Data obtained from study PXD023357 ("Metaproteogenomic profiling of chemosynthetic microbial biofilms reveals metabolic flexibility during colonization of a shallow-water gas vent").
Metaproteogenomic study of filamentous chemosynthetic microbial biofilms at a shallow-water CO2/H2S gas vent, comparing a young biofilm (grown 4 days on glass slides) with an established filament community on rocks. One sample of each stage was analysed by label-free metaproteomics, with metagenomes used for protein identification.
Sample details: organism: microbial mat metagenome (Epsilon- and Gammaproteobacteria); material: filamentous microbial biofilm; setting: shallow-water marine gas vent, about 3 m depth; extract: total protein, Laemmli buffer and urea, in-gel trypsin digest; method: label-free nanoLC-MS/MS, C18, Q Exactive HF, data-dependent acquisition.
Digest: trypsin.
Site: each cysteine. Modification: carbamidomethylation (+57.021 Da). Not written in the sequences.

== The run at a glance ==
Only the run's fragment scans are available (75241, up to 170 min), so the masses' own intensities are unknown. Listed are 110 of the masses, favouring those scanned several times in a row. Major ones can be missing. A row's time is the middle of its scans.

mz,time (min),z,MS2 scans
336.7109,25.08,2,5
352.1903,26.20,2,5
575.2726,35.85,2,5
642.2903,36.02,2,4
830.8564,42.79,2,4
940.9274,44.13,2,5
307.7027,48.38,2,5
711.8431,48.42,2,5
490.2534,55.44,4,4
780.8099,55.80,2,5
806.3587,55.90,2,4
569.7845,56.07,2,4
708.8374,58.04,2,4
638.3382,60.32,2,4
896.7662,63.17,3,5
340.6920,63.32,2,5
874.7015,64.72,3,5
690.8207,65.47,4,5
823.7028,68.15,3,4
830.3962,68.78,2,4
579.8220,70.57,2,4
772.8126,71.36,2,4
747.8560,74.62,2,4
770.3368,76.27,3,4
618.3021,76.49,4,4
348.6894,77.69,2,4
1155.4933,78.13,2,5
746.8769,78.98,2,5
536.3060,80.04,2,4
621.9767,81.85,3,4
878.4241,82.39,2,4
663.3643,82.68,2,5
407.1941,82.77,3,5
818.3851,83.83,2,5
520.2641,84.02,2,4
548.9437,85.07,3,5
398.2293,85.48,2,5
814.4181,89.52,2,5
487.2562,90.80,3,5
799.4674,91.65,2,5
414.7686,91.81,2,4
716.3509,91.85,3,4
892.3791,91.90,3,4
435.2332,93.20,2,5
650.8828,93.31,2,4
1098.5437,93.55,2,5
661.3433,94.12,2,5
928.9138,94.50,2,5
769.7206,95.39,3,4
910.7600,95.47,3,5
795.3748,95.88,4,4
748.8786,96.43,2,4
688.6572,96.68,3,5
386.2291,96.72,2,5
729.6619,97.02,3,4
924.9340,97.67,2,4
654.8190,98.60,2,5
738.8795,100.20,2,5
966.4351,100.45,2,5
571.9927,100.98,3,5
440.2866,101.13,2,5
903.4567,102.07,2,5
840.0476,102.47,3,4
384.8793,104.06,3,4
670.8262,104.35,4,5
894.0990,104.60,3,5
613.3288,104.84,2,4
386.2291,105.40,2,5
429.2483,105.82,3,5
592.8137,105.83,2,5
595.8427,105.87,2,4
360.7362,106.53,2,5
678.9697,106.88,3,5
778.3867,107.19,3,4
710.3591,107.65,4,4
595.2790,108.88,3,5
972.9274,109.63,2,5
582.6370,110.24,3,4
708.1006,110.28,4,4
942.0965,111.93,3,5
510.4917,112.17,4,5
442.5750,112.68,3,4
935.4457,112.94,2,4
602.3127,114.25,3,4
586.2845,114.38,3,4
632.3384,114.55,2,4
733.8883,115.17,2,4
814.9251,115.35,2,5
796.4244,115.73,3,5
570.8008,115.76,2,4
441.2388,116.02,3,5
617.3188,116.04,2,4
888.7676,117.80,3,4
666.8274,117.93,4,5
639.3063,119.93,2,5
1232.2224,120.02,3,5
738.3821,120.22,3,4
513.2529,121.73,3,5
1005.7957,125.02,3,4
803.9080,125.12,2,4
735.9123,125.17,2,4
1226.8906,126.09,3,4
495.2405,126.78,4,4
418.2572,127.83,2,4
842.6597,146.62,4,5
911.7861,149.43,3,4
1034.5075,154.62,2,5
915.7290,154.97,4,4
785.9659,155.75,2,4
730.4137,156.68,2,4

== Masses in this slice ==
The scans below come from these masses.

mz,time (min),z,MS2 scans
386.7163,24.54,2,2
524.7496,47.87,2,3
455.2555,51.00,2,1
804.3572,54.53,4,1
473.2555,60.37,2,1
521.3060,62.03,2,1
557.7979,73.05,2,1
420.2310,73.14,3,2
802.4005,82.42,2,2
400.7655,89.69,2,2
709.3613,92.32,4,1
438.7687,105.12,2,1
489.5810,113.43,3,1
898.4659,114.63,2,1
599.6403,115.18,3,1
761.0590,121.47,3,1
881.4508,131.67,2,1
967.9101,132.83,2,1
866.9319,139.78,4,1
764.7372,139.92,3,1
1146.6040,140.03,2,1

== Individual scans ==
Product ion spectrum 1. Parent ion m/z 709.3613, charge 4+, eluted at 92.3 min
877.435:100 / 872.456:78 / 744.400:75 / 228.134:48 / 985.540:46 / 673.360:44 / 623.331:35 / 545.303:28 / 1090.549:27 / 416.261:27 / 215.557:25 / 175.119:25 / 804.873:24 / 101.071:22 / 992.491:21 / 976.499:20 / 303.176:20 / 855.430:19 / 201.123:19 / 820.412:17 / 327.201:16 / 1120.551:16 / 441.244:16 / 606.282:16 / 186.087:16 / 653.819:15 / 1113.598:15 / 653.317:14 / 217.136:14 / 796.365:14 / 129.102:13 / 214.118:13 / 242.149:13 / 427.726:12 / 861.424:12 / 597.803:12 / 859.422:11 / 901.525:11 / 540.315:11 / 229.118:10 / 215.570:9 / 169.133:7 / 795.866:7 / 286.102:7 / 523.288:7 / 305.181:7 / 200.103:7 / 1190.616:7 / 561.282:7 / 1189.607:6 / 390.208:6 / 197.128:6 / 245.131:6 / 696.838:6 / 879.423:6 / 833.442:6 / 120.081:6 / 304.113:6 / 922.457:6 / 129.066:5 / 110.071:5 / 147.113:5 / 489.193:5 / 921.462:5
Possible sequences:
1. IMIHQPSGGAQGQSTDIQIQAQEIQR (prob. 0.99)
Annotation:
877.435:100 [?] / 872.456:78 [y7] / 744.400:75 [y6] / 228.134:48 [?] / 985.540:46 [y8] / 673.360:44 [y5] / 623.331:35 [b5] / 545.303:28 [y4] / 1090.549:27 [?] / 416.261:27 [y3] / 215.557:25 [?] / 175.119:25 [y1] / 804.873:24 [b16 2+] / 101.071:22 [immonium Q] / 992.491:21 [b10] / 976.499:20 [?] / 303.176:20 [y2] / 855.430:19 [y7-NH3] / 201.123:19 [DI-CO internal] / 820.412:17 [?] / 327.201:16 [?] / 1120.551:16 [b11] / 441.244:16 [QIQA internal] / 606.282:16 [?] / 186.087:16 [QG internal] / 653.819:15 [b13 2+ isotope] / 1113.598:15 [y9] / 653.317:14 [b13 2+] / 217.136:14 [a2] / 796.365:14 [b16-NH3 2+] / 129.102:13 [?] / 214.118:13 [?] / 242.149:13 [IQ internal] / 427.726:12 [y7-H2O 2+] / 861.424:12 [?] / 597.803:12 [?] / 859.422:11 [?] / 901.525:11 [?] / 540.315:11 [?] / 229.118:10 [DI internal] / 215.570:9 [?] / 169.133:7 [?] / 795.866:7 [b16-H2O 2+] / 286.102:7 [STD-H2O internal] / 523.288:7 [?] / 305.181:7 [?] / 200.103:7 [AQ internal] / 1190.616:7 [?] / 561.282:7 [?] / 1189.607:6 [?] / 390.208:6 [?] / 197.128:6 [?] / 245.131:6 [b2] / 696.838:6 [b14 2+] / 879.423:6 [?] / 833.442:6 [?] / 120.081:6 [?] / 304.113:6 [STD internal] / 922.457:6 [b9 isotope] / 129.066:5 [GA internal] / 110.071:5 [immonium H] / 147.113:5 [?] / 489.193:5 [?] / 921.462:5 [b9]

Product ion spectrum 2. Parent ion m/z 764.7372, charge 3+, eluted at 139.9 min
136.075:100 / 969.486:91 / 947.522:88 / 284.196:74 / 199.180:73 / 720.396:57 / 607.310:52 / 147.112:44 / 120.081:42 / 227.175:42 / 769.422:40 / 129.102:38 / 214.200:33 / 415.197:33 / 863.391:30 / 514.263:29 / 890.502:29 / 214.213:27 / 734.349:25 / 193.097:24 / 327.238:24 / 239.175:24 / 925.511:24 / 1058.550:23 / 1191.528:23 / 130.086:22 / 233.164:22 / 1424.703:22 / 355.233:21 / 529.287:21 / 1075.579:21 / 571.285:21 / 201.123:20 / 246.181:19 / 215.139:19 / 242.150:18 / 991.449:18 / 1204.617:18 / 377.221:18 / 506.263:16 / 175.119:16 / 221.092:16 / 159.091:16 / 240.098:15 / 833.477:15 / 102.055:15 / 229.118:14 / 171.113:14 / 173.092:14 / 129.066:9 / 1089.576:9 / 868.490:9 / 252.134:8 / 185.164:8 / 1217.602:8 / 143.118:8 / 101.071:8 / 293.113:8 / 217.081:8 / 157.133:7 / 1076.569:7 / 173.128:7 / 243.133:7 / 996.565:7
Possible sequences:
1. LIGAPPGYVGYEQGGLLTEMVK (prob. 0.99)
Annotation:
136.075:100 [immonium Y] / 969.486:91 [y18 2+] / 947.522:88 [y9] / 284.196:74 [b3] / 199.180:73 [a2] / 720.396:57 [y6] / 607.310:52 [y5] / 147.112:44 [y1] / 120.081:42 [?] / 227.175:42 [b2] / 769.422:40 [b8] / 129.102:38 [y1-H2O] / 214.200:33 [?] / 415.197:33 [PPGY internal] / 863.391:30 [?] / 514.263:29 [PPGYV internal] / 890.502:29 [y8] / 214.213:27 [?] / 734.349:25 [?] / 193.097:24 [GY-CO internal] / 327.238:24 [a4] / 239.175:24 [?] / 925.511:24 [b10] / 1058.550:23 [y10-NH3] / 1191.528:23 [?] / 130.086:22 [y1-NH3] / 233.164:22 [?] / 1424.703:22 [y13] / 355.233:21 [b4] / 529.287:21 [y10-H2O 2+] / 1075.579:21 [y10] / 571.285:21 [PPGYVG internal] / 201.123:20 [?] / 246.181:19 [y2] / 215.139:19 [LT internal] / 242.150:18 [IGA internal] / 991.449:18 [?] / 1204.617:18 [y11] / 377.221:18 [y3] / 506.263:16 [y4] / 175.119:16 [?] / 221.092:16 [GY internal] / 159.091:16 [?] / 240.098:15 [?] / 833.477:15 [y7] / 102.055:15 [immonium E] / 229.118:14 [?] / 171.113:14 [IG internal] / 173.092:14 [?] / 129.066:9 [GA internal] / 1089.576:9 [?] / 868.490:9 [b9] / 252.134:8 [PPG internal] / 185.164:8 [?] / 1217.602:8 [?] / 143.118:8 [IG-CO internal] / 101.071:8 [immonium Q] / 293.113:8 [YE internal] / 217.081:8 [?] / 157.133:7 [?] / 1076.569:7 [?] / 173.128:7 [?] / 243.133:7 [?] / 996.565:7 [?]

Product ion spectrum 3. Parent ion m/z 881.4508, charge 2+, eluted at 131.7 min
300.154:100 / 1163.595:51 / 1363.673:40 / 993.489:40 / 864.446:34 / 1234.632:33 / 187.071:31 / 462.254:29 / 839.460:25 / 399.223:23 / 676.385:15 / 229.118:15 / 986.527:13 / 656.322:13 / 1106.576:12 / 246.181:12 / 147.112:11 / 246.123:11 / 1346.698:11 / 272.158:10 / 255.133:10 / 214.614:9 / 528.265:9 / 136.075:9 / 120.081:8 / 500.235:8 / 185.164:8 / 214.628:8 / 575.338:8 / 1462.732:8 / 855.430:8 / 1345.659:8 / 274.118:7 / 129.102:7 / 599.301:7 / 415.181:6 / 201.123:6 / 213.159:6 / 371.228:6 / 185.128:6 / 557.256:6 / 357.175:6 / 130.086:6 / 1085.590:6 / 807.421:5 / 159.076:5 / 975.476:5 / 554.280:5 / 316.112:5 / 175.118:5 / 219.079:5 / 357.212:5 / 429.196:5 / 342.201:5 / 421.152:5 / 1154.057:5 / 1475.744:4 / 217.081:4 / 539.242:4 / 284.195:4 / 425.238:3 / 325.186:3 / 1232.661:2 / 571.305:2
Possible sequences:
1. DALVEAGIEGMTISEVK (prob. 0.99)
Annotation:
300.154:100 [b3] / 1163.595:51 [y11] / 1363.673:40 [y13] / 993.489:40 [y9] / 864.446:34 [y8] / 1234.632:33 [y12] / 187.071:31 [b2] / 462.254:29 [y4] / 839.460:25 [?] / 399.223:23 [b4] / 676.385:15 [y6] / 229.118:15 [VE internal] / 986.527:13 [?] / 656.322:13 [b7] / 1106.576:12 [y10] / 246.181:12 [y2] / 147.112:11 [y1] / 246.123:11 [?] / 1346.698:11 [?] / 272.158:10 [a3] / 255.133:10 [?] / 214.614:9 [?] / 528.265:9 [b5] / 136.075:9 [?] / 120.081:8 [?] / 500.235:8 [?] / 185.164:8 [LV-CO internal] / 214.628:8 [?] / 575.338:8 [y5] / 1462.732:8 [y14] / 855.430:8 [?] / 1345.659:8 [y13-H2O] / 274.118:7 [?] / 129.102:7 [y1-H2O] / 599.301:7 [b6] / 415.181:6 [?] / 201.123:6 [IS internal] / 213.159:6 [LV internal] / 371.228:6 [a4] / 185.128:6 [AL internal] / 557.256:6 [?] / 357.175:6 [VEAG internal] / 130.086:6 [y1-NH3] / 1085.590:6 [?] / 807.421:5 [y7] / 159.076:5 [a2] / 975.476:5 [y9-H2O] / 554.280:5 [?] / 316.112:5 [?] / 175.118:5 [?] / 219.079:5 [?] / 357.212:5 [y3-H2O] / 429.196:5 [?] / 342.201:5 [LVE internal] / 421.152:5 [?] / 1154.057:5 [?] / 1475.744:4 [?] / 217.081:4 [SE internal] / 539.242:4 [?] / 284.195:4 [ALV internal] / 425.238:3 [?] / 325.186:3 [?] / 1232.661:2 [?] / 571.305:2 [a6]

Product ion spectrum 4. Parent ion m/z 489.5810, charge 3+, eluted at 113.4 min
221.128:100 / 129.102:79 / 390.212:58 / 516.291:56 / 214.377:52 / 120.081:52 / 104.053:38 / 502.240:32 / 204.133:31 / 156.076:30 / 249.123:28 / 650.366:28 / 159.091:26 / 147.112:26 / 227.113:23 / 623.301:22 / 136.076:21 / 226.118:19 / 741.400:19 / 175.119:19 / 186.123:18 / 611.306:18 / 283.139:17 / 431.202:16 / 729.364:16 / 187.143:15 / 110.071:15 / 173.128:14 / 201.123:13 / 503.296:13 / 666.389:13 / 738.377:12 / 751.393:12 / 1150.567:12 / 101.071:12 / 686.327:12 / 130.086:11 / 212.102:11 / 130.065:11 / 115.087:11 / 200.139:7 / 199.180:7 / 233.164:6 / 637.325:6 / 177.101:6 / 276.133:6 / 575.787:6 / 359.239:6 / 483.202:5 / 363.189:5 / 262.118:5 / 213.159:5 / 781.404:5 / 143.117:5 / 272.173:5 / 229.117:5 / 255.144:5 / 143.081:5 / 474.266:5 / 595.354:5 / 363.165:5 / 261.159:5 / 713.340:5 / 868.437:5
Possible sequences:
1. MGKPNASMFIWGK (prob. 0.99)
Annotation:
221.128:100 [?] / 129.102:79 [y1-H2O] / 390.212:58 [y3] / 516.291:56 [?] / 214.377:52 [?] / 120.081:52 [immonium F] / 104.053:38 [immonium M] / 502.240:32 [?] / 204.133:31 [y2] / 156.076:30 [?] / 249.123:28 [?] / 650.366:28 [y5] / 159.091:26 [immonium W] / 147.112:26 [y1] / 227.113:23 [?] / 623.301:22 [b11-H2O 2+] / 136.076:21 [?] / 226.118:19 [?] / 741.400:19 [?] / 175.119:19 [?] / 186.123:18 [y2-H2O] / 611.306:18 [?] / 283.139:17 [PNA internal] / 431.202:16 [?] / 729.364:16 [?] / 187.143:15 [?] / 110.071:15 [?] / 173.128:14 [?] / 201.123:13 [?] / 503.296:13 [y4] / 666.389:13 [?] / 738.377:12 [?] / 751.393:12 [?] / 1150.567:12 [y10] / 101.071:12 [?] / 686.327:12 [b7] / 130.086:11 [y1-NH3] / 212.102:11 [?] / 130.065:11 [?] / 115.087:11 [?] / 200.139:7 [?] / 199.180:7 [?] / 233.164:6 [?] / 637.325:6 [?] / 177.101:6 [?] / 276.133:6 [?] / 575.787:6 [y10 2+] / 359.239:6 [?] / 483.202:5 [?] / 363.189:5 [?] / 262.118:5 [?] / 213.159:5 [?] / 781.404:5 [y6] / 143.117:5 [?] / 272.173:5 [?] / 229.117:5 [?] / 255.144:5 [?] / 143.081:5 [?] / 474.266:5 [?] / 595.354:5 [?] / 363.165:5 [?] / 261.159:5 [?] / 713.340:5 [?] / 868.437:5 [y7]

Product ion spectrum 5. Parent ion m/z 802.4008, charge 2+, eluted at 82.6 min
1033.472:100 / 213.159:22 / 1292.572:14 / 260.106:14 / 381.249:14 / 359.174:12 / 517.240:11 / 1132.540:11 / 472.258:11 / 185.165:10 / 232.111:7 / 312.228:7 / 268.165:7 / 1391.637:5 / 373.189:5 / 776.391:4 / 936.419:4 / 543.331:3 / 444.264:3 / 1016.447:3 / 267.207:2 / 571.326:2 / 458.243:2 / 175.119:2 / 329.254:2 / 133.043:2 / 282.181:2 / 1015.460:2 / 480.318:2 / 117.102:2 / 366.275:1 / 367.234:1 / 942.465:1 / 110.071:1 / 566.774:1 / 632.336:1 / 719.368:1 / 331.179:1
Possible sequences:
1. VLVCVPCGSTQVER (prob. 0.99)
Annotation:
1033.472:100 [y9] / 213.159:22 [b2] / 1292.572:14 [y11] / 260.106:14 [VC internal] / 381.249:14 [?] / 359.174:12 [VCV internal] / 517.240:11 [y9 2+] / 1132.540:11 [y10] / 472.258:11 [b4] / 185.165:10 [a2] / 232.111:7 [VC-CO internal] / 312.228:7 [b3] / 268.165:7 [?] / 1391.637:5 [y12] / 373.189:5 [LVC internal] / 776.391:4 [y7] / 936.419:4 [y8] / 543.331:3 [a5] / 444.264:3 [a4] / 1016.447:3 [y9-NH3] / 267.207:2 [?] / 571.326:2 [b5] / 458.243:2 [?] / 175.119:2 [y1] / 329.254:2 [?] / 133.043:2 [immonium C(cam)] / 282.181:2 [?] / 1015.460:2 [y9-H2O] / 480.318:2 [?] / 117.102:2 [?] / 366.275:1 [?] / 367.234:1 [?] / 942.465:1 [?] / 110.071:1 [?] / 566.774:1 [y10 2+] / 632.336:1 [y5] / 719.368:1 [y6] / 331.179:1 [?]

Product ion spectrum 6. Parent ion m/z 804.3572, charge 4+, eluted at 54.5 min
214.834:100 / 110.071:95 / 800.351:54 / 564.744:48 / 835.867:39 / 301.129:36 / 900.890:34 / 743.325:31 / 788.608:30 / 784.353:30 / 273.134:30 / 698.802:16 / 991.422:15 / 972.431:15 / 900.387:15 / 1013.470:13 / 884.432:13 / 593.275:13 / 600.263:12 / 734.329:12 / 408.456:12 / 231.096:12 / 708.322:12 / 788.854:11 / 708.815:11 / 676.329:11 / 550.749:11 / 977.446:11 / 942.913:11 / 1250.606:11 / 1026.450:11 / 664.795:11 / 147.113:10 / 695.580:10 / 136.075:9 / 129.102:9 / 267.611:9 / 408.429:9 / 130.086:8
Possible sequences:
1. HYDSGVQFGHAGASANAESE[+14.0157]TAEYKNNAM[+15.9949]K (prob. 0.35)
Annotation:
214.834:100 [?] / 110.071:95 [immonium H] / 800.351:54 [b16 2+] / 564.744:48 [b10 2+] / 835.867:39 [b17 2+] / 301.129:36 [b2] / 900.890:34 [?] / 743.325:31 [b15 2+] / 788.608:30 [?] / 784.353:30 [?] / 273.134:30 [a2] / 698.802:16 [b14-H2O 2+] / 991.422:15 [b9] / 972.431:15 [?] / 900.387:15 [b18 2+] / 1013.470:13 [y8] / 884.432:13 [y7] / 593.275:13 [y5] / 600.263:12 [b11 2+] / 734.329:12 [b15-H2O 2+] / 408.456:12 [?] / 231.096:12 [SE[+14.0157] internal] / 708.322:12 [y12 2+] / 788.854:11 [?] / 708.815:11 [?] / 676.329:11 [y12-CH4SO 2+] / 550.749:11 [?] / 977.446:11 [?] / 942.913:11 [?] / 1250.606:11 [?] / 1026.450:11 [y29 3+] / 664.795:11 [?] / 147.113:10 [y1] / 695.580:10 [?] / 136.075:9 [immonium Y] / 129.102:9 [y1-H2O] / 267.611:9 [?] / 408.429:9 [?] / 130.086:8 [y1-NH3]

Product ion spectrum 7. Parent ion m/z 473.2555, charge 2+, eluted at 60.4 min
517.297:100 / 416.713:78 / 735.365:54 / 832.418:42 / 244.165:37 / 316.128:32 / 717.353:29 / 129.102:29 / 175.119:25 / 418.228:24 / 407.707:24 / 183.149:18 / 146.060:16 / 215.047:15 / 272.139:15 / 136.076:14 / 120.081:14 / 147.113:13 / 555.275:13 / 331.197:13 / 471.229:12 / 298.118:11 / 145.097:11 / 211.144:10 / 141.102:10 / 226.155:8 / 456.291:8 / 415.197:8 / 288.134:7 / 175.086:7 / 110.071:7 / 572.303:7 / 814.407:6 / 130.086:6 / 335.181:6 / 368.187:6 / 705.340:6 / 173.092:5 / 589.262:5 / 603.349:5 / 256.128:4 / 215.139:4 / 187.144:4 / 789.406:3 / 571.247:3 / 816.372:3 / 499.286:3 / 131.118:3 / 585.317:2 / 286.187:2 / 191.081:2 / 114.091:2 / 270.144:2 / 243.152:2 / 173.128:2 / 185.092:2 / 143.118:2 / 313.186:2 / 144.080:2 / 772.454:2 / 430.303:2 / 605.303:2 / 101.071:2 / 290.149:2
Possible sequences:
1. IPW[+31.9898]VSSPK (prob. 0.90)
Annotation:
517.297:100 [y5] / 416.713:78 [y7 2+] / 735.365:54 [y6] / 832.418:42 [y7] / 244.165:37 [y2] / 316.128:32 [PW[+31.9898] internal] / 717.353:29 [y6-H2O] / 129.102:29 [y1-H2O] / 175.119:25 [?] / 418.228:24 [y4] / 407.707:24 [y7-H2O 2+] / 183.149:18 [a2] / 146.060:16 [?] / 215.047:15 [?] / 272.139:15 [?] / 136.076:14 [?] / 120.081:14 [?] / 147.113:13 [y1] / 555.275:13 [?] / 331.197:13 [y3] / 471.229:12 [?] / 298.118:11 [?] / 145.097:11 [?] / 211.144:10 [b2] / 141.102:10 [?] / 226.155:8 [y2-H2O] / 456.291:8 [?] / 415.197:8 [PW[+31.9898]V internal] / 288.134:7 [PW[+31.9898]-CO internal] / 175.086:7 [?] / 110.071:7 [?] / 572.303:7 [?] / 814.407:6 [y7-H2O] / 130.086:6 [y1-NH3] / 335.181:6 [?] / 368.187:6 [y6 2+] / 705.340:6 [?] / 173.092:5 [?] / 589.262:5 [PW[+31.9898]VSS internal] / 603.349:5 [?] / 256.128:4 [?] / 215.139:4 [?] / 187.144:4 [?] / 789.406:3 [?] / 571.247:3 [?] / 816.372:3 [?] / 499.286:3 [y5-H2O] / 131.118:3 [?] / 585.317:2 [?] / 286.187:2 [?] / 191.081:2 [?] / 114.091:2 [?] / 270.144:2 [?] / 243.152:2 [?] / 173.128:2 [?] / 185.092:2 [SP internal] / 143.118:2 [?] / 313.186:2 [y3-H2O] / 144.080:2 [?] / 772.454:2 [?] / 430.303:2 [?] / 605.303:2 [?] / 101.071:2 [?] / 290.149:2 [?]

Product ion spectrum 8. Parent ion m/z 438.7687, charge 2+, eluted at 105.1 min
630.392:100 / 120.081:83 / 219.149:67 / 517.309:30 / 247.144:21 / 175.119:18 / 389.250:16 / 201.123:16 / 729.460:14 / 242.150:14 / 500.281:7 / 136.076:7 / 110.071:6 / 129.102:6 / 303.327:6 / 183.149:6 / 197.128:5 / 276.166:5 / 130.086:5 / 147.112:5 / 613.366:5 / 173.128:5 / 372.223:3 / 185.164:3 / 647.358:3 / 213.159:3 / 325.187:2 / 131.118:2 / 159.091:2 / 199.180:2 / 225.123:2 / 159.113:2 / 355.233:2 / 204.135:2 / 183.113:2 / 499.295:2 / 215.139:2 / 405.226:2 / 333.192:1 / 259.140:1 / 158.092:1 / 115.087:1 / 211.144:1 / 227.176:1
Possible sequences:
1. FVLQLTR (prob. 0.99)
Annotation:
630.392:100 [y5] / 120.081:83 [immonium F] / 219.149:67 [a2] / 517.309:30 [y4] / 247.144:21 [b2] / 175.119:18 [y1] / 389.250:16 [y3] / 201.123:16 [?] / 729.460:14 [y6] / 242.150:14 [LQ internal] / 500.281:7 [y4-NH3] / 136.076:7 [?] / 110.071:6 [?] / 129.102:6 [?] / 303.327:6 [?] / 183.149:6 [?] / 197.128:5 [LT-H2O internal] / 276.166:5 [y2] / 130.086:5 [?] / 147.112:5 [?] / 613.366:5 [y5-NH3] / 173.128:5 [?] / 372.223:3 [y3-NH3] / 185.164:3 [VL-CO internal] / 647.358:3 [?] / 213.159:3 [VL internal] / 325.187:2 [?] / 131.118:2 [?] / 159.091:2 [?] / 199.180:2 [?] / 225.123:2 [?] / 159.113:2 [?] / 355.233:2 [LQL internal] / 204.135:2 [?] / 183.113:2 [?] / 499.295:2 [y4-H2O] / 215.139:2 [LT internal] / 405.226:2 [?] / 333.192:1 [?] / 259.140:1 [y2-NH3] / 158.092:1 [y1-NH3] / 115.087:1 [?] / 211.144:1 [?] / 227.176:1 [?]

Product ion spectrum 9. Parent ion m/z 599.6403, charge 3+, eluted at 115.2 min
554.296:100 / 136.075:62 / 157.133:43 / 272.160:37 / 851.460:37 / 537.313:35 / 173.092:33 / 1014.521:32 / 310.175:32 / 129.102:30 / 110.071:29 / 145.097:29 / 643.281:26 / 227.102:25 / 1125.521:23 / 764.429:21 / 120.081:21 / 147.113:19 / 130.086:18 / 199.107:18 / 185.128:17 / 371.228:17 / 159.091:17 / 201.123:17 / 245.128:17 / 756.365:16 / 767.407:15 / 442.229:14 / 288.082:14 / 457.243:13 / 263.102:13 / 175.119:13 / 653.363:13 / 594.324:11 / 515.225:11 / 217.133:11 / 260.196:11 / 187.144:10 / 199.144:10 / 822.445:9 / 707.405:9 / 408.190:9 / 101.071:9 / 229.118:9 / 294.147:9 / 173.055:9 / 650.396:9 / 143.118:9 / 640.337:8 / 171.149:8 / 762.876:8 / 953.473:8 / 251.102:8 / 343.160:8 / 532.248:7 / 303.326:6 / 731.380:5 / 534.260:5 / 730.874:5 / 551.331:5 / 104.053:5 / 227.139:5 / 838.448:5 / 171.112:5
Possible sequences:
1. TAVVSTIN[+0.9840]GDANVPFYK (prob. 0.90)
Annotation:
554.296:100 [y4] / 136.075:62 [immonium Y] / 157.133:43 [?] / 272.160:37 [b3] / 851.460:37 [?] / 537.313:35 [?] / 173.092:33 [b2] / 1014.521:32 [?] / 310.175:32 [y2] / 129.102:30 [y1-H2O] / 110.071:29 [?] / 145.097:29 [a2] / 643.281:26 [?] / 227.102:25 [?] / 1125.521:23 [y10] / 764.429:21 [?] / 120.081:21 [immonium F] / 147.113:19 [y1] / 130.086:18 [y1-NH3] / 199.107:18 [?] / 185.128:17 [?] / 371.228:17 [b4] / 159.091:17 [?] / 201.123:17 [?] / 245.128:17 [?] / 756.365:16 [?] / 767.407:15 [y6] / 442.229:14 [?] / 288.082:14 [N[+0.9840]GD internal] / 457.243:13 [y3] / 263.102:13 [?] / 175.119:13 [?] / 653.363:13 [y5] / 594.324:11 [?] / 515.225:11 [?] / 217.133:11 [?] / 260.196:11 [?] / 187.144:10 [?] / 199.144:10 [?] / 822.445:9 [?] / 707.405:9 [?] / 408.190:9 [PFY internal] / 101.071:9 [?] / 229.118:9 [?] / 294.147:9 [?] / 173.055:9 [?] / 650.396:9 [?] / 143.118:9 [?] / 640.337:8 [?] / 171.149:8 [?] / 762.876:8 [?] / 953.473:8 [y8] / 251.102:8 [?] / 343.160:8 [?] / 532.248:7 [?] / 303.326:6 [?] / 731.380:5 [?] / 534.260:5 [?] / 730.874:5 [?] / 551.331:5 [?] / 104.053:5 [?] / 227.139:5 [?] / 838.448:5 [y7] / 171.112:5 [?]

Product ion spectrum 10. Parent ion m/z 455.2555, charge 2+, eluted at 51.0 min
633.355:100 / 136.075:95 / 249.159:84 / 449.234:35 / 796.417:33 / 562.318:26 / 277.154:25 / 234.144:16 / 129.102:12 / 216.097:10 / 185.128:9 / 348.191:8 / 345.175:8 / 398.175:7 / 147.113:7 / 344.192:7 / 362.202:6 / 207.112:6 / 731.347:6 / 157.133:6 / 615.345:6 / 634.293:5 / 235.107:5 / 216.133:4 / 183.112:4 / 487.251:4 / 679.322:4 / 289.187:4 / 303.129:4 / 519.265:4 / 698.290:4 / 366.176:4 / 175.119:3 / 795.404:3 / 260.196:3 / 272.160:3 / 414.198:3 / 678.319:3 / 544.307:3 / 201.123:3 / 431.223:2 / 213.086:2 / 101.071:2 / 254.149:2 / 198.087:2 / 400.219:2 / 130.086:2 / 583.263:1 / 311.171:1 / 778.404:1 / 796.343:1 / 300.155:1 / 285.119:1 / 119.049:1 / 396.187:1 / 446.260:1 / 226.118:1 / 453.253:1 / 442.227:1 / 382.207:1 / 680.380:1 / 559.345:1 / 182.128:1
Possible sequences:
1. LYALSQSK (prob. 0.99)
Annotation:
633.355:100 [y6] / 136.075:95 [immonium Y] / 249.159:84 [a2] / 449.234:35 [y4] / 796.417:33 [y7] / 562.318:26 [y5] / 277.154:25 [b2] / 234.144:16 [y2] / 129.102:12 [y1-H2O] / 216.097:10 [SQ internal] / 185.128:9 [AL internal] / 348.191:8 [b3] / 345.175:8 [y3-NH3] / 398.175:7 [?] / 147.113:7 [y1] / 344.192:7 [y3-H2O] / 362.202:6 [y3] / 207.112:6 [YA-CO internal] / 731.347:6 [?] / 157.133:6 [AL-CO internal] / 615.345:6 [y6-H2O] / 634.293:5 [?] / 235.107:5 [YA internal] / 216.133:4 [y2-H2O] / 183.112:4 [LS-H2O internal] / 487.251:4 [?] / 679.322:4 [?] / 289.187:4 [?] / 303.129:4 [SQS internal] / 519.265:4 [?] / 698.290:4 [?] / 366.176:4 [?] / 175.119:3 [?] / 795.404:3 [?] / 260.196:3 [?] / 272.160:3 [ALS internal] / 414.198:3 [?] / 678.319:3 [?] / 544.307:3 [y5-H2O] / 201.123:3 [LS internal] / 431.223:2 [y4-H2O] / 213.086:2 [?] / 101.071:2 [immonium Q] / 254.149:2 [ALS-H2O internal] / 198.087:2 [SQ-H2O internal] / 400.219:2 [ALSQ internal] / 130.086:2 [y1-NH3] / 583.263:1 [?] / 311.171:1 [?] / 778.404:1 [y7-H2O] / 796.343:1 [?] / 300.155:1 [?] / 285.119:1 [SQS-H2O internal] / 119.049:1 [?] / 396.187:1 [?] / 446.260:1 [?] / 226.118:1 [?] / 453.253:1 [?] / 442.227:1 [?] / 382.207:1 [?] / 680.380:1 [?] / 559.345:1 [?] / 182.128:1 [?]

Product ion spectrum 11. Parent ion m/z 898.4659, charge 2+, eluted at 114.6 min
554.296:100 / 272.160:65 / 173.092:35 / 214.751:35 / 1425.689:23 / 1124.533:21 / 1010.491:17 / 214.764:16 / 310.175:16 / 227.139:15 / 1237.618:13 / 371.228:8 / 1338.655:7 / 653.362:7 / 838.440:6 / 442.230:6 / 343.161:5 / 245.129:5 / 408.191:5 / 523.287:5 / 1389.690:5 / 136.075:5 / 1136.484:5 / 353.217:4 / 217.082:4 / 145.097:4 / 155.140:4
Relative to scan 9, this peptide measures about 0.98 Da lighter. Recurring here: scan 9's b2, b3, b4, y2, y4, y5 and y7. Shifted by that mass: that scan's y10 to 1124.533.
Possible sequences:
1. TAVVSTINGDANVPFYK (prob. 0.99)
Annotation:
554.296:100 [y4] / 272.160:65 [b3] / 173.092:35 [b2] / 214.751:35 [?] / 1425.689:23 [y13] / 1124.533:21 [y10] / 1010.491:17 [y9] / 214.764:16 [?] / 310.175:16 [y2] / 227.139:15 [?] / 1237.618:13 [y11] / 371.228:8 [b4] / 1338.655:7 [y12] / 653.362:7 [y5] / 838.440:6 [y7] / 442.230:6 [?] / 343.161:5 [?] / 245.129:5 [PF internal] / 408.191:5 [PFY internal] / 523.287:5 [?] / 1389.690:5 [?] / 136.075:5 [immonium Y] / 1136.484:5 [?] / 353.217:4 [b4-H2O] / 217.082:4 [?] / 145.097:4 [a2] / 155.140:4 [?]

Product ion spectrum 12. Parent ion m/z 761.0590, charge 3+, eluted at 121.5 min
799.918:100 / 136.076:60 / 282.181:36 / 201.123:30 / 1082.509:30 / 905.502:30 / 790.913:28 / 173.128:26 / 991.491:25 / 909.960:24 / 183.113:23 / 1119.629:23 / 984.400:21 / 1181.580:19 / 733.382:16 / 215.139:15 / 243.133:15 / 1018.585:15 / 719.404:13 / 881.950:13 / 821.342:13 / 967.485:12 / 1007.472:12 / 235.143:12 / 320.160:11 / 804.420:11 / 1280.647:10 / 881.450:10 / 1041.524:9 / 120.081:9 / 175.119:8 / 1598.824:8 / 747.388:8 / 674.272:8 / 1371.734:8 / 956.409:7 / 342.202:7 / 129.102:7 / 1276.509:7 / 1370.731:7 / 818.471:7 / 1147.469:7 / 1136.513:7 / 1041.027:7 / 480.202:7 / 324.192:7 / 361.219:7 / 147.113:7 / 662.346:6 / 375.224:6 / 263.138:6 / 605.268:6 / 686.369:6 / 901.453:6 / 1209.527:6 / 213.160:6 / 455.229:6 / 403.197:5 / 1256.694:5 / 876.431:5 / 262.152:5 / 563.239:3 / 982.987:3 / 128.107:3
Possible sequences:
1. VTVYGYPMGGHTISVSTGIVSR (prob. 0.99)
Annotation:
799.918:100 [y16 2+] / 136.076:60 [immonium Y] / 282.181:36 [b3-H2O] / 201.123:30 [b2] / 1082.509:30 [?] / 905.502:30 [y9] / 790.913:28 [y16-H2O 2+] / 173.128:26 [a2] / 991.491:25 [y19 2+] / 909.960:24 [y18 2+] / 183.113:23 [b2-H2O] / 1119.629:23 [y11] / 984.400:21 [?] / 1181.580:19 [?] / 733.382:16 [?] / 215.139:15 [TI internal] / 243.133:15 [?] / 1018.585:15 [y10] / 719.404:13 [y7] / 881.950:13 [y17 2+ isotope] / 821.342:13 [?] / 967.485:12 [?] / 1007.472:12 [b10-H2O] / 235.143:12 [VY-CO internal] / 320.160:11 [VYG internal] / 804.420:11 [?] / 1280.647:10 [?] / 881.450:10 [y17 2+] / 1041.524:9 [y20 2+ isotope] / 120.081:9 [?] / 175.119:8 [y1] / 1598.824:8 [y16] / 747.388:8 [?] / 674.272:8 [?] / 1371.734:8 [y14 isotope] / 956.409:7 [?] / 342.202:7 [?] / 129.102:7 [?] / 1276.509:7 [?] / 1370.731:7 [y14] / 818.471:7 [y8] / 1147.469:7 [?] / 1136.513:7 [?] / 1041.027:7 [y20 2+] / 480.202:7 [PMGGH internal] / 324.192:7 [?] / 361.219:7 [y3] / 147.113:7 [?] / 662.346:6 [?] / 375.224:6 [?] / 263.138:6 [VY internal] / 605.268:6 [?] / 686.369:6 [?] / 901.453:6 [y18-NH3 2+] / 1209.527:6 [?] / 213.160:6 [IV internal] / 455.229:6 [?] / 403.197:5 [?] / 1256.694:5 [y12] / 876.431:5 [?] / 262.152:5 [y2] / 563.239:3 [?] / 982.987:3 [y19-NH3 2+] / 128.107:3 [?]

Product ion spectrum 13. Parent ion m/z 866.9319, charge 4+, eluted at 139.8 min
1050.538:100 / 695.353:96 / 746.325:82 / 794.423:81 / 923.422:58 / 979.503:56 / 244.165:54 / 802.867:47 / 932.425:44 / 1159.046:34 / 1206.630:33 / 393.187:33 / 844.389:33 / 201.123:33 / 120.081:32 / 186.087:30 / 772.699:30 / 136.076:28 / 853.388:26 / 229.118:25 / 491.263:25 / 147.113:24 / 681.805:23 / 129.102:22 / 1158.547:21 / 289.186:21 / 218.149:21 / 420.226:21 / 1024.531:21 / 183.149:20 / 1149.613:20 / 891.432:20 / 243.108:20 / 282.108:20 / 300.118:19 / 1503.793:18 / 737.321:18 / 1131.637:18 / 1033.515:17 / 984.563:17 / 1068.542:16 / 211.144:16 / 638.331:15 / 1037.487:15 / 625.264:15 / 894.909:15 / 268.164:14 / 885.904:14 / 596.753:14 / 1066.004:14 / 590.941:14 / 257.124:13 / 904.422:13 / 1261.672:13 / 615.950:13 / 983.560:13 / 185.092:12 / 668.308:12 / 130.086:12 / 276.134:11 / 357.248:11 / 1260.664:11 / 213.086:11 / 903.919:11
Possible sequences:
1. TPGHPEYGHTDGVEITTGPLGQGIANAVGFAMAAK (prob. 0.90)
Annotation:
1050.538:100 [y11] / 695.353:96 [y7] / 746.325:82 [?] / 794.423:81 [y8] / 923.422:58 [?] / 979.503:56 [y10] / 244.165:54 [?] / 802.867:47 [?] / 932.425:44 [?] / 1159.046:34 [?] / 1206.630:33 [?] / 393.187:33 [b4] / 844.389:33 [?] / 201.123:33 [y2-NH3] / 120.081:32 [immonium F] / 186.087:30 [?] / 772.699:30 [?] / 136.076:28 [immonium Y] / 853.388:26 [?] / 229.118:25 [?] / 491.263:25 [y5] / 147.113:24 [y1] / 681.805:23 [?] / 129.102:22 [y1-H2O] / 1158.547:21 [?] / 289.186:21 [y3] / 218.149:21 [y2] / 420.226:21 [y4] / 1024.531:21 [?] / 183.149:20 [?] / 1149.613:20 [?] / 891.432:20 [?] / 243.108:20 [GQG internal] / 282.108:20 [?] / 300.118:19 [?] / 1503.793:18 [?] / 737.321:18 [?] / 1131.637:18 [?] / 1033.515:17 [y11-NH3] / 984.563:17 [?] / 1068.542:16 [?] / 211.144:16 [?] / 638.331:15 [y6] / 1037.487:15 [?] / 625.264:15 [b12 2+] / 894.909:15 [?] / 268.164:14 [GPL internal] / 885.904:14 [?] / 596.753:14 [b11 2+] / 1066.004:14 [?] / 590.941:14 [?] / 257.124:13 [ANA internal] / 904.422:13 [?] / 1261.672:13 [?] / 615.950:13 [?] / 983.560:13 [?] / 185.092:12 [?] / 668.308:12 [?] / 130.086:12 [y1-NH3] / 276.134:11 [GFA internal] / 357.248:11 [?] / 1260.664:11 [?] / 213.086:11 [?] / 903.919:11 [?]

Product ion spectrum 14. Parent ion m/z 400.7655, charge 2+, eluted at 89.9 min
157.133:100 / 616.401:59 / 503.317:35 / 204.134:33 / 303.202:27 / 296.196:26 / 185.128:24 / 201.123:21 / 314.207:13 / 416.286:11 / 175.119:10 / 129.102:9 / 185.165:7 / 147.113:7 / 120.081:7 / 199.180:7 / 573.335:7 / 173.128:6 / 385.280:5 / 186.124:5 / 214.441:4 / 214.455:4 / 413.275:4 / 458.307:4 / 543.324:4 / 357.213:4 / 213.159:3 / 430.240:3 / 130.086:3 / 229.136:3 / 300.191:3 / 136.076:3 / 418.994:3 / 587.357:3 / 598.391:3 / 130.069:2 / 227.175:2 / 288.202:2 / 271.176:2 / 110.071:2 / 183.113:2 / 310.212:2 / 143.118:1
Possible sequences:
1. AIISLVGK (prob. 0.95)
Annotation:
157.133:100 [a2] / 616.401:59 [y6] / 503.317:35 [y5] / 204.134:33 [y2] / 303.202:27 [y3] / 296.196:26 [IIS-H2O internal] / 185.128:24 [b2] / 201.123:21 [IS internal] / 314.207:13 [IIS internal] / 416.286:11 [y4] / 175.119:10 [?] / 129.102:9 [y1-H2O] / 185.165:7 [LV-CO internal] / 147.113:7 [y1] / 120.081:7 [?] / 199.180:7 [II-CO internal] / 573.335:7 [?] / 173.128:6 [IS-CO internal] / 385.280:5 [?] / 186.124:5 [y2-H2O] / 214.441:4 [?] / 214.455:4 [?] / 413.275:4 [ISLV internal] / 458.307:4 [?] / 543.324:4 [?] / 357.213:4 [SLVG internal] / 213.159:3 [LV internal] / 430.240:3 [?] / 130.086:3 [y1-NH3] / 229.136:3 [?] / 300.191:3 [y6-NH3 2+] / 136.076:3 [?] / 418.994:3 [?] / 587.357:3 [?] / 598.391:3 [y6-H2O] / 130.069:2 [?] / 227.175:2 [II internal] / 288.202:2 [?] / 271.176:2 [?] / 110.071:2 [?] / 183.113:2 [IS-H2O internal] / 310.212:2 [?] / 143.118:1 [?]

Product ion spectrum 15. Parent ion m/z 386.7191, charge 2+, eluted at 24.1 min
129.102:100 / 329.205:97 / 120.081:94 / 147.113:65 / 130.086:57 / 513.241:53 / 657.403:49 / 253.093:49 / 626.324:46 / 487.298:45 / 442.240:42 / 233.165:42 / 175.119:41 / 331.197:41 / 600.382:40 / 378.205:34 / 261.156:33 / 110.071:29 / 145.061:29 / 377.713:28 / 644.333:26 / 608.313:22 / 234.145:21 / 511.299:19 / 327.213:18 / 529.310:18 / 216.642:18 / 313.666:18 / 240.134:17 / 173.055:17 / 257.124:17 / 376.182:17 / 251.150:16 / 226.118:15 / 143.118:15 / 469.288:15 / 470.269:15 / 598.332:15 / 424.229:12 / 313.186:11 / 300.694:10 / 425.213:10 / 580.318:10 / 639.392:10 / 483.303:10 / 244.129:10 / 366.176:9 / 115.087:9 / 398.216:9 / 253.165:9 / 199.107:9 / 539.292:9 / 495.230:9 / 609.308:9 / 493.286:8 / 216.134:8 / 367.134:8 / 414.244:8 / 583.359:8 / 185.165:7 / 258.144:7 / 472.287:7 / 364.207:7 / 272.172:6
Possible sequences:
1. N[+0.9840]GLRPSK (prob. 0.99)
Annotation:
129.102:100 [y1-H2O] / 329.205:97 [y6 2+] / 120.081:94 [?] / 147.113:65 [y1] / 130.086:57 [y1-NH3] / 513.241:53 [?] / 657.403:49 [y6] / 253.093:49 [?] / 626.324:46 [b6] / 487.298:45 [y4] / 442.240:42 [b4] / 233.165:42 [?] / 175.119:41 [?] / 331.197:41 [y3] / 600.382:40 [y5] / 378.205:34 [parent-NH3 2+] / 261.156:33 [?] / 110.071:29 [?] / 145.061:29 [a2] / 377.713:28 [parent-H2O 2+] / 644.333:26 [?] / 608.313:22 [b6-H2O] / 234.145:21 [y2] / 511.299:19 [a5] / 327.213:18 [GLR internal] / 529.310:18 [?] / 216.642:18 [?] / 313.666:18 [b6 2+] / 240.134:17 [?] / 173.055:17 [b2] / 257.124:17 [?] / 376.182:17 [?] / 251.150:16 [?] / 226.118:15 [?] / 143.118:15 [?] / 469.288:15 [y4-H2O] / 470.269:15 [y4-NH3] / 598.332:15 [a6] / 424.229:12 [b4-H2O] / 313.186:11 [y3-H2O] / 300.694:10 [y5 2+] / 425.213:10 [b4-NH3] / 580.318:10 [?] / 639.392:10 [y6-H2O] / 483.303:10 [?] / 244.129:10 [?] / 366.176:9 [?] / 115.087:9 [?] / 398.216:9 [?] / 253.165:9 [?] / 199.107:9 [?] / 539.292:9 [b5] / 495.230:9 [?] / 609.308:9 [?] / 493.286:8 [?] / 216.134:8 [y2-H2O] / 367.134:8 [?] / 414.244:8 [a4] / 583.359:8 [y5-NH3] / 185.165:7 [?] / 258.144:7 [a3] / 472.287:7 [?] / 364.207:7 [?] / 272.172:6 [?]

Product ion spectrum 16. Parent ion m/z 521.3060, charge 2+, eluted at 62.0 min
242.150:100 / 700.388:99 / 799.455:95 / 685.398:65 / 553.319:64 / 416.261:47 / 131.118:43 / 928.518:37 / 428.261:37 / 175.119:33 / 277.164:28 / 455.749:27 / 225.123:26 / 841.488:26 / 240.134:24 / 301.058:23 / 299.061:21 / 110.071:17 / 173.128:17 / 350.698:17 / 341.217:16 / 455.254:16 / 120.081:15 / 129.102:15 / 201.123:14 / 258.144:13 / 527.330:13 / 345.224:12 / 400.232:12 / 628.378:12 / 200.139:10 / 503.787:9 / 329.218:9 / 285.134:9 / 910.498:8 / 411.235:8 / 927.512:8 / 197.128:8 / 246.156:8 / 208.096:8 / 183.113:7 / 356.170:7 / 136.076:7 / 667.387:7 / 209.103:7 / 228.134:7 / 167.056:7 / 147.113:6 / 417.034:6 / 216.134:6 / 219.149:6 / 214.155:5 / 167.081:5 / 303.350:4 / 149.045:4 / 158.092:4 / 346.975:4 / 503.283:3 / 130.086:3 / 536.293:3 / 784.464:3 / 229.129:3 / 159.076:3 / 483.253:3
Possible sequences:
1. LQVFHAVAR at M+1 (prob. 0.99)
Annotation:
242.150:100 [b2] / 700.388:99 [y6] / 799.455:95 [y7] / 685.398:65 [?] / 553.319:64 [y5] / 416.261:47 [y4] / 131.118:43 [?] / 928.518:37 [y8 isotope] / 428.261:37 [?] / 175.119:33 [y1] / 277.164:28 [y5 2+] / 455.749:27 [y8-NH3 2+] / 225.123:26 [b2-NH3] / 841.488:26 [?] / 240.134:24 [?] / 301.058:23 [?] / 299.061:21 [?] / 110.071:17 [immonium H] / 173.128:17 [?] / 350.698:17 [y6 2+] / 341.217:16 [b3] / 455.254:16 [?] / 120.081:15 [immonium F] / 129.102:15 [?] / 201.123:14 [?] / 258.144:13 [?] / 527.330:13 [?] / 345.224:12 [y3] / 400.232:12 [y7 2+] / 628.378:12 [?] / 200.139:10 [QV-CO internal] / 503.787:9 [?] / 329.218:9 [?] / 285.134:9 [FH internal] / 910.498:8 [?] / 411.235:8 [?] / 927.512:8 [y8] / 197.128:8 [?] / 246.156:8 [y2] / 208.096:8 [?] / 183.113:7 [?] / 356.170:7 [FHA internal] / 136.076:7 [?] / 667.387:7 [?] / 209.103:7 [HA internal] / 228.134:7 [QV internal] / 167.056:7 [?] / 147.113:6 [?] / 417.034:6 [?] / 216.134:6 [?] / 219.149:6 [?] / 214.155:5 [a2] / 167.081:5 [?] / 303.350:4 [?] / 149.045:4 [?] / 158.092:4 [y1-NH3] / 346.975:4 [?] / 503.283:3 [?] / 130.086:3 [?] / 536.293:3 [y5-NH3] / 784.464:3 [?] / 229.129:3 [y2-NH3] / 159.076:3 [?] / 483.253:3 [?]

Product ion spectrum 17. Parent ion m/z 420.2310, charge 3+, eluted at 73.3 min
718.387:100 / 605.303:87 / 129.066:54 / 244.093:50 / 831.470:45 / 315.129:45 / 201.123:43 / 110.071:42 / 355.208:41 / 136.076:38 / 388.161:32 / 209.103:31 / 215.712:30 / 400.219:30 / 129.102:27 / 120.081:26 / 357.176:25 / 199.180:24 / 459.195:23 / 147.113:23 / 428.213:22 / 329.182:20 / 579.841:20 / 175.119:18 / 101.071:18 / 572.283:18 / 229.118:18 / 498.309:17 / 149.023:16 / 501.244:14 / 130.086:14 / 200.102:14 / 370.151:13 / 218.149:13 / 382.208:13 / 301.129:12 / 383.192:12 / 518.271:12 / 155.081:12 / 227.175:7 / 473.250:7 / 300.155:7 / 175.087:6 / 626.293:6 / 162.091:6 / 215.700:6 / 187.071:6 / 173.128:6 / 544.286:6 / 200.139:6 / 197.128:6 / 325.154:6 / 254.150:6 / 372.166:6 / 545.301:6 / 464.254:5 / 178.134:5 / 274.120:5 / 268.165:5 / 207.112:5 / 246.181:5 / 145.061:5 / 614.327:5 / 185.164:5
Possible sequences:
1. AGADIIISYHAK (prob. 0.99)
Annotation:
718.387:100 [y6] / 605.303:87 [y5] / 129.066:54 [b2] / 244.093:50 [GAD internal] / 831.470:45 [y7] / 315.129:45 [b4] / 201.123:43 [y2-NH3] / 110.071:42 [immonium H] / 355.208:41 [y3] / 136.076:38 [immonium Y] / 388.161:32 [SYH internal] / 209.103:31 [HA internal] / 215.712:30 [?] / 400.219:30 [a5] / 129.102:27 [y1-H2O] / 120.081:26 [?] / 357.176:25 [GADI internal] / 199.180:24 [II-CO internal] / 459.195:23 [SYHA internal] / 147.113:23 [y1] / 428.213:22 [b5] / 329.182:20 [?] / 579.841:20 [?] / 175.119:18 [?] / 101.071:18 [a2] / 572.283:18 [?] / 229.118:18 [DI internal] / 498.309:17 [?] / 149.023:16 [?] / 501.244:14 [y4-NH3] / 130.086:14 [y1-NH3] / 200.102:14 [b3] / 370.151:13 [SYH-H2O internal] / 218.149:13 [y2] / 382.208:13 [?] / 301.129:12 [YH internal] / 383.192:12 [?] / 518.271:12 [y4] / 155.081:12 [?] / 227.175:7 [II internal] / 473.250:7 [?] / 300.155:7 [ADI internal] / 175.087:6 [?] / 626.293:6 [?] / 162.091:6 [?] / 215.700:6 [?] / 187.071:6 [AD internal] / 173.128:6 [?] / 544.286:6 [?] / 200.139:6 [y2-H2O] / 197.128:6 [?] / 325.154:6 [?] / 254.150:6 [?] / 372.166:6 [YHA internal] / 545.301:6 [?] / 464.254:5 [?] / 178.134:5 [?] / 274.120:5 [?] / 268.165:5 [?] / 207.112:5 [?] / 246.181:5 [?] / 145.061:5 [?] / 614.327:5 [?] / 185.164:5 [?]

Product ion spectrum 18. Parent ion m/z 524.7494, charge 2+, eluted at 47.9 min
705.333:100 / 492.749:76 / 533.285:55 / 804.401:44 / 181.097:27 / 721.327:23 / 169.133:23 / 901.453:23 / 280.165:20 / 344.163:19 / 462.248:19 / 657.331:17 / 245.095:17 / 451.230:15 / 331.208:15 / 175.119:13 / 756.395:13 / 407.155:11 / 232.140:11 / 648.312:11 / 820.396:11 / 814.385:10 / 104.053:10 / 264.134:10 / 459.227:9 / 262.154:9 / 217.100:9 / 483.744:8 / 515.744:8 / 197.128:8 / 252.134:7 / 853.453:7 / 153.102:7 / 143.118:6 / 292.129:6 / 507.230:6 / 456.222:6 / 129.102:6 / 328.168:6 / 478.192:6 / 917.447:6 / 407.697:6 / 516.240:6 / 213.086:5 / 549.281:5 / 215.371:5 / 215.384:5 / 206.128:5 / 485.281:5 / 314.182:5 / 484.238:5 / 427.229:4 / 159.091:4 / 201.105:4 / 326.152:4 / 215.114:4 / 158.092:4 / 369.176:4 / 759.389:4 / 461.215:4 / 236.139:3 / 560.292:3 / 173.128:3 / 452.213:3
Possible sequences:
1. M[+15.9949]PVGDAMVGR (prob. 0.99)
Annotation:
705.333:100 [y7] / 492.749:76 [parent-CH4SO 2+] / 533.285:55 [y5] / 804.401:44 [y8] / 181.097:27 [b2-CH4SO] / 721.327:23 [?] / 169.133:23 [PV-CO internal] / 901.453:23 [y9] / 280.165:20 [b3-CH4SO] / 344.163:19 [b3] / 462.248:19 [y4] / 657.331:17 [?] / 245.095:17 [b2] / 451.230:15 [y9 2+] / 331.208:15 [y3] / 175.119:13 [y1] / 756.395:13 [?] / 407.155:11 [?] / 232.140:11 [y2] / 648.312:11 [y6] / 820.396:11 [?] / 814.385:10 [?] / 104.053:10 [immonium M] / 264.134:10 [?] / 459.227:9 [?] / 262.154:9 [?] / 217.100:9 [a2] / 483.744:8 [?] / 515.744:8 [parent-H2O 2+] / 197.128:8 [PV internal] / 252.134:7 [?] / 853.453:7 [?] / 153.102:7 [?] / 143.118:6 [?] / 292.129:6 [?] / 507.230:6 [?] / 456.222:6 [?] / 129.102:6 [?] / 328.168:6 [?] / 478.192:6 [?] / 917.447:6 [?] / 407.697:6 [?] / 516.240:6 [parent-NH3 2+] / 213.086:5 [?] / 549.281:5 [?] / 215.371:5 [?] / 215.384:5 [?] / 206.128:5 [?] / 485.281:5 [?] / 314.182:5 [y3-NH3] / 484.238:5 [?] / 427.229:4 [?] / 159.091:4 [?] / 201.105:4 [?] / 326.152:4 [b3-H2O] / 215.114:4 [y2-NH3] / 158.092:4 [y1-NH3] / 369.176:4 [PVGD internal] / 759.389:4 [?] / 461.215:4 [?] / 236.139:3 [?] / 560.292:3 [?] / 173.128:3 [?] / 452.213:3 [b5-CH4SO]

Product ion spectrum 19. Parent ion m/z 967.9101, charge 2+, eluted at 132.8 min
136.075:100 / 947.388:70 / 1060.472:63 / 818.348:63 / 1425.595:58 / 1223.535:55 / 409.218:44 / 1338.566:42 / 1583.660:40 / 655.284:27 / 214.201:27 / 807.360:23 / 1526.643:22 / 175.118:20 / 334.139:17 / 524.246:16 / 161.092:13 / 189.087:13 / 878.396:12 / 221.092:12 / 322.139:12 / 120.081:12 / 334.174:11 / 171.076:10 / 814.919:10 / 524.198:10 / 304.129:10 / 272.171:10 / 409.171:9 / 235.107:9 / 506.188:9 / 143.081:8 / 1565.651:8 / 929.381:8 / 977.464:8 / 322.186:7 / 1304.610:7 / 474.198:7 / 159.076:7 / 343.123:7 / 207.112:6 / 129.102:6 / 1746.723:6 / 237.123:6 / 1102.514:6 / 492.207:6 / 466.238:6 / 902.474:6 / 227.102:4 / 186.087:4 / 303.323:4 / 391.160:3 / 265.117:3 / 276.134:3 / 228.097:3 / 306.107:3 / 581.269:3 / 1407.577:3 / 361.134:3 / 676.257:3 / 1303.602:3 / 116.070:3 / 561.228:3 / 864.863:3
Possible sequences:
1. STYGTSDYLEYMDSFR (prob. 0.99)
Annotation:
136.075:100 [immonium Y] / 947.388:70 [y7] / 1060.472:63 [y8] / 818.348:63 [y6] / 1425.595:58 [y11] / 1223.535:55 [y9] / 409.218:44 [y3] / 1338.566:42 [y10] / 1583.660:40 [y13] / 655.284:27 [y5] / 214.201:27 [?] / 807.360:23 [?] / 1526.643:22 [y12] / 175.118:20 [y1] / 334.139:17 [b3-H2O] / 524.246:16 [y4] / 161.092:13 [a2] / 189.087:13 [b2] / 878.396:12 [?] / 221.092:12 [YG internal] / 322.139:12 [TYG internal] / 120.081:12 [immonium F] / 334.174:11 [?] / 171.076:10 [b2-H2O] / 814.919:10 [?] / 524.198:10 [?] / 304.129:10 [TYG-H2O internal] / 272.171:10 [?] / 409.171:9 [b4] / 235.107:9 [SF internal] / 506.188:9 [?] / 143.081:8 [?] / 1565.651:8 [y13-H2O] / 929.381:8 [y7-H2O] / 977.464:8 [?] / 322.186:7 [y2] / 1304.610:7 [?] / 474.198:7 [?] / 159.076:7 [GT internal] / 343.123:7 [?] / 207.112:6 [SF-CO internal] / 129.102:6 [?] / 1746.723:6 [y14] / 237.123:6 [TY-CO internal] / 1102.514:6 [?] / 492.207:6 [b5-H2O] / 466.238:6 [?] / 902.474:6 [?] / 227.102:4 [?] / 186.087:4 [?] / 303.323:4 [?] / 391.160:3 [b4-H2O] / 265.117:3 [TY internal] / 276.134:3 [?] / 228.097:3 [?] / 306.107:3 [?] / 581.269:3 [?] / 1407.577:3 [y11-H2O] / 361.134:3 [GTSD internal] / 676.257:3 [?] / 1303.602:3 [?] / 116.070:3 [?] / 561.228:3 [?] / 864.863:3 [y14-H2O 2+]

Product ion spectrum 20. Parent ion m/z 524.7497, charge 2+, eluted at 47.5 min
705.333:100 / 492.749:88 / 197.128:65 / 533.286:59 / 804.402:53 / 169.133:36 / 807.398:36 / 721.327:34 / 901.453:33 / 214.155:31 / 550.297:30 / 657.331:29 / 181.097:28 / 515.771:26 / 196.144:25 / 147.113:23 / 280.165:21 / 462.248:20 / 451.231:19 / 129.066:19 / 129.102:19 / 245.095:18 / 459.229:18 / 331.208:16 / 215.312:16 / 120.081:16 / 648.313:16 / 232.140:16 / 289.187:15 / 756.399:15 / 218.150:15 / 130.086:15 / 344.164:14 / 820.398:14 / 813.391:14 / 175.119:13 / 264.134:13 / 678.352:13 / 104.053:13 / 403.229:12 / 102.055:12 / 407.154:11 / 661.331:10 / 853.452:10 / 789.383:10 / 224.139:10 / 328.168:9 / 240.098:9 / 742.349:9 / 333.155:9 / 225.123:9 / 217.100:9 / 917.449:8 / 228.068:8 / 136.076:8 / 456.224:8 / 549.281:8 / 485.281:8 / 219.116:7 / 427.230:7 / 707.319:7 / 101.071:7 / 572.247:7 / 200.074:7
The same precursor as scan 18 and at about the same time. The peaks in common include scan 18's y3, y4, y5, y6, y7, y8, y9 and y9 2+.
Possible sequences:
1. M[+15.9949]PVGDAMVGR (prob. 0.99)
Annotation:
705.333:100 [y7] / 492.749:88 [parent-CH4SO 2+] / 197.128:65 [?] / 533.286:59 [y5] / 804.402:53 [y8] / 169.133:36 [?] / 807.398:36 [?] / 721.327:34 [?] / 901.453:33 [y9] / 214.155:31 [?] / 550.297:30 [?] / 657.331:29 [?] / 181.097:28 [b2-CH4SO] / 515.771:26 [?] / 196.144:25 [?] / 147.113:23 [?] / 280.165:21 [b3-CH4SO] / 462.248:20 [y4] / 451.231:19 [y9 2+] / 129.066:19 [?] / 129.102:19 [?] / 245.095:18 [b2] / 459.229:18 [?] / 331.208:16 [y3] / 215.312:16 [?] / 120.081:16 [?] / 648.313:16 [y6] / 232.140:16 [y2] / 289.187:15 [?] / 756.399:15 [?] / 218.150:15 [?] / 130.086:15 [?] / 344.164:14 [b3] / 820.398:14 [?] / 813.391:14 [?] / 175.119:13 [y1] / 264.134:13 [?] / 678.352:13 [?] / 104.053:13 [immonium M] / 403.229:12 [?] / 102.055:12 [?] / 407.154:11 [?] / 661.331:10 [?] / 853.452:10 [?] / 789.383:10 [?] / 224.139:10 [?] / 328.168:9 [?] / 240.098:9 [?] / 742.349:9 [?] / 333.155:9 [?] / 225.123:9 [?] / 217.100:9 [a2] / 917.449:8 [?] / 228.068:8 [?] / 136.076:8 [?] / 456.224:8 [?] / 549.281:8 [?] / 485.281:8 [?] / 219.116:7 [?] / 427.230:7 [?] / 707.319:7 [?] / 101.071:7 [?] / 572.247:7 [?] / 200.074:7 [?]

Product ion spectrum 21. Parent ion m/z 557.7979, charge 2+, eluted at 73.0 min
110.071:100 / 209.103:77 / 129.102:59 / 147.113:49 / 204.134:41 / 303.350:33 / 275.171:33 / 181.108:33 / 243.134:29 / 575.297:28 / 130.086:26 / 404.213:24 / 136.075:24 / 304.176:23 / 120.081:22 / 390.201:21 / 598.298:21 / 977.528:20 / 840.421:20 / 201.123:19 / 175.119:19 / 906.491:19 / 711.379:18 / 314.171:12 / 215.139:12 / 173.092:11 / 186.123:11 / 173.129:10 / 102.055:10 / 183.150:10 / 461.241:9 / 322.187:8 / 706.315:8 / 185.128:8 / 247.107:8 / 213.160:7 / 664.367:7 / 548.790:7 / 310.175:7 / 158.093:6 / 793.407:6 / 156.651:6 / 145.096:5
Possible sequences:
1. HAIEFLEAGK (prob. 0.99)
Annotation:
110.071:100 [immonium H] / 209.103:77 [b2] / 129.102:59 [y1-H2O] / 147.113:49 [y1] / 204.134:41 [y2] / 303.350:33 [?] / 275.171:33 [y3] / 181.108:33 [a2] / 243.134:29 [IE internal] / 575.297:28 [?] / 130.086:26 [y1-NH3] / 404.213:24 [y4] / 136.075:24 [?] / 304.176:23 [b3-H2O] / 120.081:22 [immonium F] / 390.201:21 [IEF internal] / 598.298:21 [b5] / 977.528:20 [y9] / 840.421:20 [b7] / 201.123:19 [?] / 175.119:19 [?] / 906.491:19 [y8] / 711.379:18 [b6] / 314.171:12 [AIE internal] / 215.139:12 [IE-CO internal] / 173.092:11 [?] / 186.123:11 [y2-H2O] / 173.129:10 [?] / 102.055:10 [immonium E] / 183.150:10 [?] / 461.241:9 [AIEF internal] / 322.187:8 [b3] / 706.315:8 [?] / 185.128:8 [AI internal] / 247.107:8 [?] / 213.160:7 [?] / 664.367:7 [y6] / 548.790:7 [parent-H2O 2+] / 310.175:7 [?] / 158.093:6 [?] / 793.407:6 [y7] / 156.651:6 [?] / 145.096:5 [?]

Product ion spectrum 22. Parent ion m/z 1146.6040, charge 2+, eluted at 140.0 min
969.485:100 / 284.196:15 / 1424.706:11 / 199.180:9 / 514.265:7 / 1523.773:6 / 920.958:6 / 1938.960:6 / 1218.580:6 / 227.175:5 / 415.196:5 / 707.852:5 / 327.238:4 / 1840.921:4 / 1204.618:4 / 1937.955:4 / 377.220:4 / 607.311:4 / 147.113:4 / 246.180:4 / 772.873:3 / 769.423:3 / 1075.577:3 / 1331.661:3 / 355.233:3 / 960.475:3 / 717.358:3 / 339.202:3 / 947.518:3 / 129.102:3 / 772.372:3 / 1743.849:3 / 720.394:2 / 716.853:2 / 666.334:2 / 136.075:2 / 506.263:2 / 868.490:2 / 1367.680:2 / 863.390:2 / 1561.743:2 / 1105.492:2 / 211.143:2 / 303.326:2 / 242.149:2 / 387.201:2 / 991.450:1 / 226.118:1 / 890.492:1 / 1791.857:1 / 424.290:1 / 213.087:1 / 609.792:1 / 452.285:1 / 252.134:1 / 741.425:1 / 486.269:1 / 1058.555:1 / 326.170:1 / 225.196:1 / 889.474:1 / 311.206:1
Same neutral mass as scan 2, at another charge and at about the same time. Shared peaks include scan 2's y5, y6, y8, y9, y10, y11, y13 and y18 2+.
Possible sequences:
1. LIGAPPGYVGYEQGGLLTEMVK (prob. 0.99)
Annotation:
969.485:100 [y18 2+] / 284.196:15 [b3] / 1424.706:11 [y13] / 199.180:9 [a2] / 514.265:7 [PPGYV internal] / 1523.773:6 [y14] / 920.958:6 [y17 2+] / 1938.960:6 [y18 isotope] / 1218.580:6 [?] / 227.175:5 [b2] / 415.196:5 [PPGY internal] / 707.852:5 [?] / 327.238:4 [a4] / 1840.921:4 [y17] / 1204.618:4 [y11] / 1937.955:4 [y18] / 377.220:4 [y3] / 607.311:4 [y5] / 147.113:4 [y1] / 246.180:4 [y2] / 772.873:3 [?] / 769.423:3 [b8] / 1075.577:3 [y10] / 1331.661:3 [?] / 355.233:3 [b4] / 960.475:3 [y18-H2O 2+] / 717.358:3 [?] / 339.202:3 [IGAP internal] / 947.518:3 [y9] / 129.102:3 [y1-H2O] / 772.372:3 [?] / 1743.849:3 [y16] / 720.394:2 [y6] / 716.853:2 [?] / 666.334:2 [?] / 136.075:2 [immonium Y] / 506.263:2 [y4] / 868.490:2 [b9] / 1367.680:2 [y12] / 863.390:2 [?] / 1561.743:2 [?] / 1105.492:2 [?] / 211.143:2 [?] / 303.326:2 [?] / 242.149:2 [IGA internal] / 387.201:2 [?] / 991.450:1 [?] / 226.118:1 [GAP internal] / 890.492:1 [y8] / 1791.857:1 [?] / 424.290:1 [a5] / 213.087:1 [?] / 609.792:1 [?] / 452.285:1 [b5] / 252.134:1 [PPG internal] / 741.425:1 [a8] / 486.269:1 [?] / 1058.555:1 [y10-NH3] / 326.170:1 [?] / 225.196:1 [?] / 889.474:1 [?] / 311.206:1 [?]

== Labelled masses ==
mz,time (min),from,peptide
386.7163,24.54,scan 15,N[+0.9840]GLRPSK
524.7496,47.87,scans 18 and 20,M[+15.9949]PVGDAMVGR
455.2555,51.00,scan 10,LYALSQSK
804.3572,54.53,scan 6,HYDSGVQFGHAGASANAESE[+14.0157]TAEYKNNAM[+15.9949]K (only a guess)
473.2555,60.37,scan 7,IPW[+31.9898]VSSPK
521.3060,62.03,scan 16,LQVFHAVAR at M+1
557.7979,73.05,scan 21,HAIEFLEAGK
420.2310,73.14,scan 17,AGADIIISYHAK
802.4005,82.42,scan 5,VLVCVPCGSTQVER
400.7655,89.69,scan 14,AIISLVGK
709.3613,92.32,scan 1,IMIHQPSGGAQGQSTDIQIQAQEIQR
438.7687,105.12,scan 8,FVLQLTR
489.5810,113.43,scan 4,MGKPNASMFIWGK
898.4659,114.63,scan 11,TAVVSTINGDANVPFYK
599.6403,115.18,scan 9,TAVVSTIN[+0.9840]GDANVPFYK
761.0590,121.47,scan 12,VTVYGYPMGGHTISVSTGIVSR
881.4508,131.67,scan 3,DALVEAGIEGMTISEVK
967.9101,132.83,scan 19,STYGTSDYLEYMDSFR
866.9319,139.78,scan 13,TPGHPEYGHTDGVEITTGPLGQGIANAVGFAMAAK
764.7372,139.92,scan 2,LIGAPPGYVGYEQGGLLTEMVK
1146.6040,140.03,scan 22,LIGAPPGYVGYEQGGLLTEMVK